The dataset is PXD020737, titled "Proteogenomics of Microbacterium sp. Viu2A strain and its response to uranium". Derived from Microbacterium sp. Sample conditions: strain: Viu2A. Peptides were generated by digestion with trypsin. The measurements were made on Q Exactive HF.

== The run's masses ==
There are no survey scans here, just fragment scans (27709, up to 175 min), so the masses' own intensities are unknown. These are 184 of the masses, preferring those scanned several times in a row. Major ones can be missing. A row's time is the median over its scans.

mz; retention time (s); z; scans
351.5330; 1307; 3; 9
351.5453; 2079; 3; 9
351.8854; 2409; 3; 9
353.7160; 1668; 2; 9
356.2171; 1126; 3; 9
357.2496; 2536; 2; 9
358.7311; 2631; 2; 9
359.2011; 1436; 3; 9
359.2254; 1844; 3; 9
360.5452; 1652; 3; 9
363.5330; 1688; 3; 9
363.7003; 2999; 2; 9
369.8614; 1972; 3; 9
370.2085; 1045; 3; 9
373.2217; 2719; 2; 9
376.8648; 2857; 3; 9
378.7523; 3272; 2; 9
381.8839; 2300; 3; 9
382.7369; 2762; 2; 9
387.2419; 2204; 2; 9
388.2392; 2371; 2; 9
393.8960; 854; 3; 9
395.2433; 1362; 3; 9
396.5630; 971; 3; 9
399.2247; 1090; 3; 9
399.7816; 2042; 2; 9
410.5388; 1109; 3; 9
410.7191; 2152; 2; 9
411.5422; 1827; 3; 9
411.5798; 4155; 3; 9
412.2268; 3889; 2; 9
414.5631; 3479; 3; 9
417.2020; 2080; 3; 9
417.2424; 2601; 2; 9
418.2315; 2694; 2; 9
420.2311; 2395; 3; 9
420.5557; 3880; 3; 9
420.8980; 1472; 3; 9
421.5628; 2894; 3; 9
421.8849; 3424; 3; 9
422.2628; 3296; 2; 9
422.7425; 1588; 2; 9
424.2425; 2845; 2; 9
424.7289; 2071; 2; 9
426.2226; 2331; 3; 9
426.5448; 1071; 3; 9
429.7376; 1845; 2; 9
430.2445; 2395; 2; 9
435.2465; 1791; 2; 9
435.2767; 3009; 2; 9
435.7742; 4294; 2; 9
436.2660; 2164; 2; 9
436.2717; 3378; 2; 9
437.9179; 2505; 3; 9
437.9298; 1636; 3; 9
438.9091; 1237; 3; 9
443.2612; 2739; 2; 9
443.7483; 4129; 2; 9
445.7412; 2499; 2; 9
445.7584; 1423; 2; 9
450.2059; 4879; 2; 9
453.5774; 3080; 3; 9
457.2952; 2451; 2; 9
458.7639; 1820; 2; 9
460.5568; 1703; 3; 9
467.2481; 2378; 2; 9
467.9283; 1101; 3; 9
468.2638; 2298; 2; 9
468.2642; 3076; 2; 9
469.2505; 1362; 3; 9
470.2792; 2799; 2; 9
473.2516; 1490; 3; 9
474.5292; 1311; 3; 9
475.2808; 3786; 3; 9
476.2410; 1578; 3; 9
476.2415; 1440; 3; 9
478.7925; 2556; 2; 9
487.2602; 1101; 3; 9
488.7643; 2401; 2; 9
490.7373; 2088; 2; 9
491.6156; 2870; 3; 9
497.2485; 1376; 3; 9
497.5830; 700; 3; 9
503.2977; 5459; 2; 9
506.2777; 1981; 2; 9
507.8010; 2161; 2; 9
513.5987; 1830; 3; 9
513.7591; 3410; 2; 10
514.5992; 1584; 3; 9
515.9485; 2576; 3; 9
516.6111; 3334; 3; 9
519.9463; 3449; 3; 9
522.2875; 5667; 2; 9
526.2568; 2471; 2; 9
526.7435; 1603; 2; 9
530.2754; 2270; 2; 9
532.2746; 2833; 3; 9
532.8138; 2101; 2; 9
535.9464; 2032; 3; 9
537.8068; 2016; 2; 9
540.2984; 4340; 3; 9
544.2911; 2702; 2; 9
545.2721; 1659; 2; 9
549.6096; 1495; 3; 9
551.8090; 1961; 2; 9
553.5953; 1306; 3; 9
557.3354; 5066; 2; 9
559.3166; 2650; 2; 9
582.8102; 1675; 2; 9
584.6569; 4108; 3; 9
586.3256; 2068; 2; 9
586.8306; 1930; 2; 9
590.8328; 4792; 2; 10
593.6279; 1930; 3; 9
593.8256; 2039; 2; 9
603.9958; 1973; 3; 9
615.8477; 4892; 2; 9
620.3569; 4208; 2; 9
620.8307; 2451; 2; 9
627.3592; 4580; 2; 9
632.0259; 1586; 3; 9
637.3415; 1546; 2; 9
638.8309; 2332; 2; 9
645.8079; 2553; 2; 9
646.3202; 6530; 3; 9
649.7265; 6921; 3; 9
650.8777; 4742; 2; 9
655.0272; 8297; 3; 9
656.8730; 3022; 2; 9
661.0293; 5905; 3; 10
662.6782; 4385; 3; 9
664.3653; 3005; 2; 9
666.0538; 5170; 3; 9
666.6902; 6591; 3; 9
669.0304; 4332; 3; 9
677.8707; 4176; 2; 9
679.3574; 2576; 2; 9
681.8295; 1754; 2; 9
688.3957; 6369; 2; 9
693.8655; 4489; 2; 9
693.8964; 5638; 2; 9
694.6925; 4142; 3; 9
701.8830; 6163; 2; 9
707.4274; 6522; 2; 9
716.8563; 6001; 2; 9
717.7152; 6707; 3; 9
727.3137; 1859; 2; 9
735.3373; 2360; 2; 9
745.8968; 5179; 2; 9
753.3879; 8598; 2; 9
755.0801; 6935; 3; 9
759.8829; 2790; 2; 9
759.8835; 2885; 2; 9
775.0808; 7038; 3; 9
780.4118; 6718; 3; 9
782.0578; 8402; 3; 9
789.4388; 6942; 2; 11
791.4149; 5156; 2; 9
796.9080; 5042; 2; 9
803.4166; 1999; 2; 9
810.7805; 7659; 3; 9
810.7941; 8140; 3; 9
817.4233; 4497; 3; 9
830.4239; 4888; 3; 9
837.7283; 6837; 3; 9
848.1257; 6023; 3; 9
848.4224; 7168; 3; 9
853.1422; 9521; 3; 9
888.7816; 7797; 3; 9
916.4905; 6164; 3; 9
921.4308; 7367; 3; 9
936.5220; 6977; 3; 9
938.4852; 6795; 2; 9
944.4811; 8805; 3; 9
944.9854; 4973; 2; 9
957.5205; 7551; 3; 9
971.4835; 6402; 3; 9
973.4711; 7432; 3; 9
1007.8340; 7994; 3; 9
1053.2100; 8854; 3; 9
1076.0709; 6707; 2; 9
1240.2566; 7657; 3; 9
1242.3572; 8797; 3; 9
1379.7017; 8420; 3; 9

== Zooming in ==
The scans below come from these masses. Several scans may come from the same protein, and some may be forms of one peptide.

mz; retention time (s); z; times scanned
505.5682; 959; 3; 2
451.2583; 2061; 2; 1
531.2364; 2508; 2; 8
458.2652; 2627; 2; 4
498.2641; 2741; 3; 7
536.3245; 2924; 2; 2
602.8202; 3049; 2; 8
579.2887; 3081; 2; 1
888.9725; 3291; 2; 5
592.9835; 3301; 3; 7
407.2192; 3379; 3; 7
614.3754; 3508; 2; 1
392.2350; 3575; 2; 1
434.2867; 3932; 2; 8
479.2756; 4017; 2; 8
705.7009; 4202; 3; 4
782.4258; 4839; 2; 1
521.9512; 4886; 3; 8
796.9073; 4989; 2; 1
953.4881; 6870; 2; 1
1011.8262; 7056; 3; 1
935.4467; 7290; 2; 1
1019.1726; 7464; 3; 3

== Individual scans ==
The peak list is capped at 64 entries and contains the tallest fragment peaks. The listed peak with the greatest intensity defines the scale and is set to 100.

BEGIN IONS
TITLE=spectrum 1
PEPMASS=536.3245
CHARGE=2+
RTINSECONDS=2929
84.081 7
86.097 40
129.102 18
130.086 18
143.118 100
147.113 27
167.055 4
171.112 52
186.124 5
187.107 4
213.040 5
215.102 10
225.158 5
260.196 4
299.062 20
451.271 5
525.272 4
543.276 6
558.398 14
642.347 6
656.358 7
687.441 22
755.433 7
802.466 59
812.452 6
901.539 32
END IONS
What each peak is: y_1 +K (147.113), y_2 +I (260.196), y_5 +GKL (558.398), y_6 +E (687.441), y_7 +D (802.466), y_8 +V (901.539), y_8^2 (451.271), b_2 +GL (171.112), b_8 (812.452), y_1-18 (129.102), y_1-17 (130.086), a_2 (143.118), int. GK (186.124), int. VD-28 (187.107), int. VD (215.102), immonium K-17 (84.081), immonium L/I (86.097)
Possible identities: {"GLVDEGKLIK": "very strong, 99%"}

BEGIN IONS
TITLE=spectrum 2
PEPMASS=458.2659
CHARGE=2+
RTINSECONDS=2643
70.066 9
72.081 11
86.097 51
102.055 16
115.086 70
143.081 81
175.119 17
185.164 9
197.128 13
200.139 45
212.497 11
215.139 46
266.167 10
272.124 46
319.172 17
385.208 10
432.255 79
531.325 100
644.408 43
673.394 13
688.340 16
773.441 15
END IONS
What each peak is: y_1 +R (175.119), y_3 +SG (319.172), y_4 +L (432.255), y_5 +V (531.325), y_5^2 (266.167), y_6 +L (644.408), b_2 +AA (143.081), b_3 +E (272.124), b_4 +L (385.208), a_2 (115.086), immonium V (72.081), immonium L/I (86.097), immonium E (102.055)
Possible identities: {"AAELVLSGR": "very strong, 99%"}

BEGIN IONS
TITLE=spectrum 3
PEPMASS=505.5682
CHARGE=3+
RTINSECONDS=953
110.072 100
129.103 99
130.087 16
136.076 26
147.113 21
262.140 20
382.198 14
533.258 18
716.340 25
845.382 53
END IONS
What each peak is: y_1 +K (147.113), y_2 +D (262.140), y_5 +AAE (533.258), b_6 (716.340), b_7 +E (845.382), y_1-18 (129.103), y_1-17 (130.087), immonium H (110.072)
Possible identities: {"MVREAEEHAAEDK": "strong, 90%"}

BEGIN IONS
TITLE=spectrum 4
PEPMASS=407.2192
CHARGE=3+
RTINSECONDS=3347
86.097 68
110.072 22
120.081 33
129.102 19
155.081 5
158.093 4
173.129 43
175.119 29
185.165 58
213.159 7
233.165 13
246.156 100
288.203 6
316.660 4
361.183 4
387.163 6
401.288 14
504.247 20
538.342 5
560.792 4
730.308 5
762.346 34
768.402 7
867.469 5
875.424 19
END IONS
What each peak is: y_1 +R (175.119), y_2 +A (246.156), y_3 +D (361.183), y_5^2 +RD (316.660), y_8^2 +FLD (504.247), y_9^2 +L (560.792), b_2 +VL (213.159), y_1-17 (158.093), y_6-17 (730.308), a_2 (185.165), int. DRD (387.163), immonium L/I (86.097), immonium F (120.081)
Possible identities: {"VLFLDRDDAR": "very strong, 99%"}

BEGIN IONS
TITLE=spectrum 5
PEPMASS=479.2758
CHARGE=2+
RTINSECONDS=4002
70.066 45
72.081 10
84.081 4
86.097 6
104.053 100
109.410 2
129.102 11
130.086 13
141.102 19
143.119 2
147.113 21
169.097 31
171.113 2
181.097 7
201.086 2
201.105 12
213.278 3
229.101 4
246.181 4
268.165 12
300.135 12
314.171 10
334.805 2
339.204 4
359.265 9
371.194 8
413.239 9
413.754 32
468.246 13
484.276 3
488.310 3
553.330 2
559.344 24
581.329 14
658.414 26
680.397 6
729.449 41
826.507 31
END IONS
What each peak is: y_1 +K (147.113), y_2 +V (246.181), y_3 +L (359.265), y_4 +E (488.310), y_5 +A (559.344), y_6 +V (658.414), y_7 +A (729.449), y_8 +P (826.507), y_8^2 (413.754), b_2 +MP (229.101), b_3 +A (300.135), y_1-18 (129.102), y_1-17 (130.086), a_2 (201.105), int. PA-28 (141.102), int. AV-28 (143.119), int. PA (169.097), int. AV (171.113), int. AE (201.086), int. PAV (268.165), int. AEL (314.171), int. PAVA (339.204), int. AVAE (371.194), int. VAEL (413.239), int. PAVAE (468.246), int. PAVAEL (581.329), immonium P (70.066), immonium V (72.081), immonium K-17 (84.081), immonium L/I (86.097), immonium M (104.053)
Possible identities: {"MPAVAELVK": "very strong, 99%"}

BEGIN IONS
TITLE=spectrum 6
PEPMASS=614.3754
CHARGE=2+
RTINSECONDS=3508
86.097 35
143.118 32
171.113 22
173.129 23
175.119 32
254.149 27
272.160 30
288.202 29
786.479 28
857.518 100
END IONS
What each peak is: y_1 +R (175.119), y_2 +L (288.202), y_6 (786.479), y_7 +A (857.518), b_2 +GL (171.113), b_3 +T (272.160), b_3-18 (254.149), a_2 (143.118), immonium L/I (86.097)
Possible identities: {"GLTVAQLKELR": "very strong, 99%"}

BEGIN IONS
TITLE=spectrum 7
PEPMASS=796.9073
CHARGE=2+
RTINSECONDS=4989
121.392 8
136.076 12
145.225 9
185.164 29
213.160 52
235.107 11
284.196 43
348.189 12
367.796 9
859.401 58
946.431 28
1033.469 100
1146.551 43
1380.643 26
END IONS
What each peak is: y_7 (859.401), y_8 +S (946.431), y_9 +S (1033.469), y_10 +L (1146.551), y_12 +AY (1380.643), b_2 +VL (213.160), b_3 +A (284.196), a_2 (185.164), int. AY (235.107), int. LAY (348.189), immonium Y (136.076)
Possible identities: {"VLAYLSSPEWANSR": "strong, 90%"}

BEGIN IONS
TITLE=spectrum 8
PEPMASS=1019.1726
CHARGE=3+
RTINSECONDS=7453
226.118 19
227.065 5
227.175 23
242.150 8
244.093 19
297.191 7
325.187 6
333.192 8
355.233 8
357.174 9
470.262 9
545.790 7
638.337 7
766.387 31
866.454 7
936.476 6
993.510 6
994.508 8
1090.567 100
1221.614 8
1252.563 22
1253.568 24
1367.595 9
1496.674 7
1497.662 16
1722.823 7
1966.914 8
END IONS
What each peak is: y_2 +WK (333.192), y_5 +GTF (638.337), y_7 +GA (766.387), y_9 +AV (936.476), y_10 +G (993.510), y_11 +P (1090.567), y_11^2 (545.790), y_12 +M (1221.614), y_17 (1722.823), b_2 +IL (227.175), b_3 +Q (355.233), b_4 +D (470.262), int. PGA (226.118), int. LQ (242.150), int. QD (244.093), int. PGAV (325.187), int. LQD (357.174)
Possible identities: {"ILQDPNTTFRFDASDLMPGAVGAGTFWK": "strong, 90%"}

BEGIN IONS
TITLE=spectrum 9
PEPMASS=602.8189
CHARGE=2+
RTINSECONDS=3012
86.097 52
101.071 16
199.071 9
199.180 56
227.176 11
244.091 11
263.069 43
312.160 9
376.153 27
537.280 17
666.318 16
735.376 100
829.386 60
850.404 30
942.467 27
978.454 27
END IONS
What each peak is: y_6 (735.376), y_7 +D (850.404), y_8 +Q (978.454), b_2 +IL (227.176), y_9-18^2 (537.280), a_2 (199.180), int. QD (244.091), immonium L/I (86.097), immonium Q (101.071)
Possible identities: {"ILQDPNTTFR": "strong, 90%"}
Likely interfering peptide: M[+15.9949]DLYEYQAR (2+, m/z 602.77): b_2 (263.069), b_3 (376.153), y_5 (666.318), y_6 (829.386), y_7 (942.467)

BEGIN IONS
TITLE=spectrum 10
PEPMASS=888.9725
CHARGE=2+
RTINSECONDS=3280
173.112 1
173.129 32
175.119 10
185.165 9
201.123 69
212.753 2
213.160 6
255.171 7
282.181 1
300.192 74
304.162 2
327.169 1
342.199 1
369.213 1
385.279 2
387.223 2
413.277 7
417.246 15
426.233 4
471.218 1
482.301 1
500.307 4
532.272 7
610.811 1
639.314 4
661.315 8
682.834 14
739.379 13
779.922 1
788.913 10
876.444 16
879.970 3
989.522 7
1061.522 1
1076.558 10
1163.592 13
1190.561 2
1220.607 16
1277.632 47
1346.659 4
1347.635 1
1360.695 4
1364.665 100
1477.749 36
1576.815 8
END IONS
What each peak is: y_1 +R (175.119), y_2 +E (304.162), y_3 +I (417.246), y_4 +D (532.272), y_5 +E (661.315), y_7 +SK (876.444), y_8 +L (989.522), y_9 +S (1076.558), y_10 +S (1163.592), y_11 +G (1220.607), y_11^2 (610.811), y_12 +G (1277.632), y_12^2 (639.314), y_13 +S (1364.665), y_13^2 (682.834), y_14 +I (1477.749), y_14^2 (739.379), y_15 +V (1576.815), y_15^2 (788.913), b_2 +SI (201.123), b_3 +V (300.192), b_4 +I (413.277), b_5 +S (500.307), b_14 (1360.695), y_13-18 (1346.659), y_13-17 (1347.635), b_3-18 (282.181), b_5-18 (482.301), a_2 (173.129), a_4 (385.279), parent-18^2 (879.970), int. IV-28 (185.165), int. IV (213.160)
Possible identities: {"SIVISGGSSLSKEDIER": "very strong, 99%"}

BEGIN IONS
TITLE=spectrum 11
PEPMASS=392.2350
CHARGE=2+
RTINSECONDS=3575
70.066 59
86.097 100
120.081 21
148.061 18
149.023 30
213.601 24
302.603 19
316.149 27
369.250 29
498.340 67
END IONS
What each peak is: y_1 +E (148.061), y_3 +PA (316.149), b_4 (369.250), immonium P (70.066)
Possible identities: {"VVVAVPAE": "strong, 90%"}

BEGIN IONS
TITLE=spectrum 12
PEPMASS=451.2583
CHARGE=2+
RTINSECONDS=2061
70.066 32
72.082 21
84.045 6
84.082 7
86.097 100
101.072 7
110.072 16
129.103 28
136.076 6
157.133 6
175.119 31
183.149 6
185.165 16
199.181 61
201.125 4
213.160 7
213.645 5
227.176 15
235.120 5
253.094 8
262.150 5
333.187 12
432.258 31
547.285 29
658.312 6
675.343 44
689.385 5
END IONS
What each peak is: y_1 +R (175.119), y_2 +S (262.150), y_3 +A (333.187), y_4 +V (432.258), y_5 +D (547.285), y_6 +Q (675.343), b_2 +LL (227.176), y_6-17 (658.312), a_2 (199.181), immonium V (72.082), immonium Q-17 (84.045), immonium L/I (86.097), immonium Q (101.072)
Possible identities: {"LLQDVASR": "very strong, 99%"}

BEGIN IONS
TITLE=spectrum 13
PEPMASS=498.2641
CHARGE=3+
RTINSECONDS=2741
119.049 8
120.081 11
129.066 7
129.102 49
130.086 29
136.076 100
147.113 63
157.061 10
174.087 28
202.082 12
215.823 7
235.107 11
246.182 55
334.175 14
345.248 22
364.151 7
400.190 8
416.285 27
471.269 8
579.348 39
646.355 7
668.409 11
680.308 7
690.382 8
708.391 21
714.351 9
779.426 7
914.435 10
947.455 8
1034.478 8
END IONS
What each peak is: y_1 +K (147.113), y_2 +V (246.182), y_3 +V (345.248), y_4 +A (416.285), y_5 +Y (579.348), y_6 +E (708.391), y_7 +A (779.426), y_11^2 (646.355), b_2 +NS (202.082), b_4 +IR (471.269), b_6 +QD (714.351), b_8 +AE (914.435), y_1-18 (129.102), y_1-17 (130.086), y_6-18 (690.382), a_2 (174.087), int. YA (235.107), int. YAV (334.175), int. AEY (364.151), int. RQD (400.190), immonium Y (136.076)
Possible identities: {"NSIRQDAEYAVVK": "very strong, 99%"}

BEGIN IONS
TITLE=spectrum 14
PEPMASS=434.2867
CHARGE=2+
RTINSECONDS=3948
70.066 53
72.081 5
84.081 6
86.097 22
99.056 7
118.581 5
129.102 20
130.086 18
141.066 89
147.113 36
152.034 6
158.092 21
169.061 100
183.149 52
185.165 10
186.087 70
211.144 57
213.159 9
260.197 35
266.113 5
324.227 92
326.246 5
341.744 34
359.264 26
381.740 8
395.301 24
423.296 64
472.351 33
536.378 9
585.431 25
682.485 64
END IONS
What each peak is: y_1 +K (147.113), y_2 +I (260.197), y_3 +V (359.264), y_4 +L (472.351), y_5 +L (585.431), y_6 +P (682.485), y_6^2 (341.744), b_2 +AN (186.087), y_1-18 (129.102), y_1-17 (130.086), b_2-17 (169.061), b_3-17 (266.113), a_2 (158.092), int. PL-28 (183.149), int. LV-28 (185.165), int. PL (211.144), int. LV (213.159), int. PLL (324.227), int. LLV (326.246), int. PLLV (423.296), int. PLLVI (536.378), immonium P (70.066), immonium V (72.081), immonium K-17 (84.081), immonium L/I (86.097)
Possible identities: {"ANPLLVIK": "very strong, 99%"}

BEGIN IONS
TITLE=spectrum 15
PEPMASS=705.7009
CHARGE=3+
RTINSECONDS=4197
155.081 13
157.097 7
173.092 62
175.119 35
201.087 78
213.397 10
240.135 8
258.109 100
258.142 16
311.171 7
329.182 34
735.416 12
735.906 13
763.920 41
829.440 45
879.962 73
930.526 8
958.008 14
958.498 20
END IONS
What each peak is: y_1 +R (175.119), y_13^2 (735.416), y_14^2 +G (763.920), y_15^2 +M (829.440), y_16^2 +T (879.962), y_18^2 +GV (958.008), b_2 +AE (201.087), b_3 +G (258.109), a_2 (173.092), int. GP (155.081), int. GV (157.097)
Possible identities: {"AEGVTMGPLASTAQREEVLR": "strong, 90%"}

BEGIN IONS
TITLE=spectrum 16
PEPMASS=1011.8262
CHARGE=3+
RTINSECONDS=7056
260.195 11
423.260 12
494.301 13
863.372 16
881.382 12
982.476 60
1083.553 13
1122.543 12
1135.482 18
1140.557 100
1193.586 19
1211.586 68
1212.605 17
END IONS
What each peak is: y_2 +IK (260.195), y_3 +Y (423.260), y_4 +A (494.301), y_8 (982.476), y_9 +T (1083.553), y_10 +G (1140.557), y_11 +A (1211.586), b_8 (881.382), y_10-18 (1122.543), y_11-18 (1193.586), b_8-18 (863.372), b_11-18 (1135.482)
Possible identities: {"FTSETDSINASILGTDAVAGTPEFDAYIK": "strong, 90%"}

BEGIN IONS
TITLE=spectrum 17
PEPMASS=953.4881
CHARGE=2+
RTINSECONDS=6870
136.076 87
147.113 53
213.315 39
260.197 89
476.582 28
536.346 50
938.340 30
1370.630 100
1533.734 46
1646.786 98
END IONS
What each peak is: y_1 +K (147.113), y_2 +I (260.197), y_4 +YL (536.346), b_12 (1370.630), b_14 +YL (1646.786), immonium Y (136.076)
Possible identities: {"LGGDDWDQRLVDYLIK": "weak, 60%"}

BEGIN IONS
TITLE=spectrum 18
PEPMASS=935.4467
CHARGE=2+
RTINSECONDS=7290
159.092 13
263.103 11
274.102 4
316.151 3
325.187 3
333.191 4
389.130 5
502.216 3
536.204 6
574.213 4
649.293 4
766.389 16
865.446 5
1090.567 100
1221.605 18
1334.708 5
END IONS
Against scan 8, the neutral mass is about 1185.62 Da lighter. Recurring here: that scan's y_2, y_7, y_11 and y_12.
What each peak is: y_2 +WK (333.191), y_7 (766.389), y_8 +V (865.446), y_11 +PGA (1090.567), y_12 +M (1221.605), y_13 +L (1334.708), b_2 +FD (263.103), b_5 +ASD (536.204), b_6 +L (649.293), int. DAS (274.102), int. SDL (316.151), int. PGAV (325.187), int. DASD (389.130), immonium W (159.092)
Possible identities: {"FDASDLMPGAVGAGTFWK": "strong, 90%"}

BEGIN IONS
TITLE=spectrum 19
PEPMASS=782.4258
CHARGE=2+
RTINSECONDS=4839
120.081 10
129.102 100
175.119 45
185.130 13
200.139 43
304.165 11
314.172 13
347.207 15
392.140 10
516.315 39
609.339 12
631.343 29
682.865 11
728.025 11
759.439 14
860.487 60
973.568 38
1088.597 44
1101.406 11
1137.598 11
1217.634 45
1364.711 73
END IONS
What each peak is: y_1 +R (175.119), y_4 +LLD (516.315), y_5 +D (631.343), y_6 +K (759.439), y_7 +T (860.487), y_8 +L (973.568), y_9 +D (1088.597), y_10 +E (1217.634), y_11 +F (1364.711), y_11^2 (682.865), b_2 +AK (200.139), b_3 +F (347.207), immonium F (120.081)
Possible identities: {"AKFEDLTKDLLDR": "very strong, 99%"}

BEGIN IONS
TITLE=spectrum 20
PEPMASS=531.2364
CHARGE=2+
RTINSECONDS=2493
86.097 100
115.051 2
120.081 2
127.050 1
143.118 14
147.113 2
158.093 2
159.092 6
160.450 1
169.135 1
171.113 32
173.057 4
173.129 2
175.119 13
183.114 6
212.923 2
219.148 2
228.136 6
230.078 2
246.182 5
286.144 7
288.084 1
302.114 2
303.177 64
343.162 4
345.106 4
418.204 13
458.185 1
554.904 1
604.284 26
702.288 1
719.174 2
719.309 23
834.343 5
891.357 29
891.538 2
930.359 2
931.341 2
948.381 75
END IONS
What each peak is: y_1 +R (175.119), y_2 +Q (303.177), y_3 +D (418.204), y_4 +W (604.284), y_5 +D (719.309), y_6 +D (834.343), y_7 +G (891.357), y_8 +G (948.381), b_2 +LG (171.113), b_3 +G (228.136), b_4 +D (343.162), b_5 +D (458.185), y_1-17 (158.093), y_5-17 (702.288), a_2 (143.118), int. GG (115.051), int. GD (173.057), int. GGD (230.078), int. GDD (288.084), int. DW (302.114), int. GGDD (345.106), immonium L/I (86.097), immonium W (159.092)
Possible identities: {"LGGDDWDQR": "very strong, 99%"}

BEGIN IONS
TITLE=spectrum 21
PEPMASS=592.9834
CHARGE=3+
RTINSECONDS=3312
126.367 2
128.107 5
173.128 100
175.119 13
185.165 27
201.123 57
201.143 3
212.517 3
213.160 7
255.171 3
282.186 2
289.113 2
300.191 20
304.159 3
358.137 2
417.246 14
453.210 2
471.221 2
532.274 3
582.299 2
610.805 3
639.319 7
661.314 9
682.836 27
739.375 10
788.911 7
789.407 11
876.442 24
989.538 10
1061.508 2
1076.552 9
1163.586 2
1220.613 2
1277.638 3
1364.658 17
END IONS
The same neutral mass as scan 10, in a different charge state. The peaks in common include that scan's y_11, y_11^2, y_12, y_12^2, y_13, y_13^2, y_14^2 and y_15^2.
What each peak is: y_1 +R (175.119), y_2 +E (304.159), y_3 +I (417.246), y_4 +D (532.274), y_5 +E (661.314), y_6 +K (789.407), y_7 +S (876.442), y_8 +L (989.538), y_9 +S (1076.552), y_10 +S (1163.586), y_10^2 (582.299), y_11 +G (1220.613), y_11^2 (610.805), y_12 +G (1277.638), y_12^2 (639.319), y_13 +S (1364.658), y_13^2 (682.836), y_14^2 +I (739.375), y_15^2 +V (788.911), b_2 +SI (201.123), b_3 +V (300.191), b_3-18 (282.186), a_2 (173.128), int. IV-28 (185.165), int. IV (213.160), int. SGGS (289.113)
Possible identities: {"SIVISGGSSLSKEDIER": "very strong, 99%"}

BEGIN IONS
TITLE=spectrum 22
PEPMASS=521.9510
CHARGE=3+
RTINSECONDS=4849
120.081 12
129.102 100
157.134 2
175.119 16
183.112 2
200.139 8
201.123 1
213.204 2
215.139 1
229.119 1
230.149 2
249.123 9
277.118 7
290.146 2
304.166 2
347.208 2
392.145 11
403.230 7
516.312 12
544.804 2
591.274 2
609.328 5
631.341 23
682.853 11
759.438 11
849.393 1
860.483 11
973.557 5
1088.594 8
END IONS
The same neutral mass as scan 19, in a different charge state and at about the same time. Recurring here: that scan's y_1, y_4, y_5, y_6, y_7, y_8, y_9 and y_11^2.
What each peak is: y_1 +R (175.119), y_2 +D (290.146), y_3 +L (403.230), y_4 +L (516.312), y_5 +D (631.341), y_6 +K (759.438), y_7 +T (860.483), y_8 +L (973.557), y_9 +D (1088.594), y_9^2 (544.804), y_10^2 +E (609.328), y_11^2 +F (682.853), b_2 +AK (200.139), b_3 +F (347.208), b_5 +ED (591.274), b_2-17 (183.112), int. DL-28 (201.123), int. LT (215.139), int. DL (229.119), int. TK (230.149), int. FE-28 (249.123), int. FE (277.118), int. FED (392.145), immonium F (120.081)
Possible identities: {"AKFEDLTKDLLDR": "very strong, 99%"}

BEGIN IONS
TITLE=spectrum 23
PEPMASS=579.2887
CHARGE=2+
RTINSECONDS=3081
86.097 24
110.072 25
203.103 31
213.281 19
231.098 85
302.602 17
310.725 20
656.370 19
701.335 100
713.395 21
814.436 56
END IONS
What each peak is: y_6 (701.335), y_7 +I (814.436), immonium L/I (86.097)
Possible identities: {"ASGQIPGWEGR": "weak, 60%"}

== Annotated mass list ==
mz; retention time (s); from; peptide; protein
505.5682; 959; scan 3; MVREAEEHAAEDK; dnaK
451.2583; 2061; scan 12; LLQDVASR; Hypothetical MoxR-like ATPase (A0A4Y4B2X2)
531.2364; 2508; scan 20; LGGDDWDQR; dnaK
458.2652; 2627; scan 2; AAELVLSGR; Probable enoyl-CoA hydratase echA8 (A0A4Y4BAR3)
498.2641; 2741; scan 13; NSIRQDAEYAVVK; rplJ
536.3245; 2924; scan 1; GLVDEGKLIK; pckG
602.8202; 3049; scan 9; ILQDPNTTFR; Extracellular solute-binding protein (A0AAJ5V9D1)
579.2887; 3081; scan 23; ASGQIPGWEGR (uncertain); UPF0256 protein (A0A4Y4B787), if the peptide is right
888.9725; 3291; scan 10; SIVISGGSSLSKEDIER; dnaK
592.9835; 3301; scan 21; SIVISGGSSLSKEDIER; dnaK
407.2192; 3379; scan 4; VLFLDRDDAR; paaZ
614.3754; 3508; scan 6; GLTVAQLKELR; rplJ
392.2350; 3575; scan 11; VVVAVPAE; grpE
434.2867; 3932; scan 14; ANPLLVIK; rplJ
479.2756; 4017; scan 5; MPAVAELVK; dnaK
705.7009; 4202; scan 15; AEGVTMGPLASTAQREEVLR; paaZ
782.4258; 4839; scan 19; AKFEDLTKDLLDR; dnaK
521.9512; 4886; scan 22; AKFEDLTKDLLDR; dnaK
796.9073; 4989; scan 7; VLAYLSSPEWANSR; Extracellular solute-binding protein (A0AAJ5V9D1)
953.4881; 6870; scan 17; LGGDDWDQRLVDYLIK (uncertain); dnaK, if the peptide is right
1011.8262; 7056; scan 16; FTSETDSINASILGTDAVAGTPEFDAYIK; paaZ
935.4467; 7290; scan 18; FDASDLMPGAVGAGTFWK; Extracellular solute-binding protein (A0AAJ5V9D1)
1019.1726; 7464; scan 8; ILQDPNTTFRFDASDLMPGAVGAGTFWK; Extracellular solute-binding protein (A0AAJ5V9D1)

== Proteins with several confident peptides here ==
- Scans 3, 5, 10, 19, 20, 21 and 22: 5 peptides of Molecular chaperone DnaK (dnaK, A0ACD4B5A9, Microbacterium maritypicum). These scans cover residues 203-211, 279-291, 322-330 and 474-503 of its 621 residues. Scan 17 may belong here too.
- Scans 4, 15 and 16: 3 peptides of Phenylacetic acid degradation bifunctional protein PaaZ (paaZ, A0AAD3X1Q4, Microbacterium maritypicum). These scans cover residues 256-284, 333-352 and 463-472 of its 693 residues.
- Scans 6, 13 and 14: 3 peptides of 50S ribosomal protein L10 (rplJ, A0ACD4B453, Microbacterium maritypicum). These scans cover residues 28-51 and 97-104 of its 162 residues.
- Scans 7, 8, 9 and 18: 4 peptides of Extracellular solute-binding protein (PWF71_13310, A0AAJ5V9D1, Microbacterium maritypicum). These scans cover residues 344-357 and 386-413 of its 438 residues.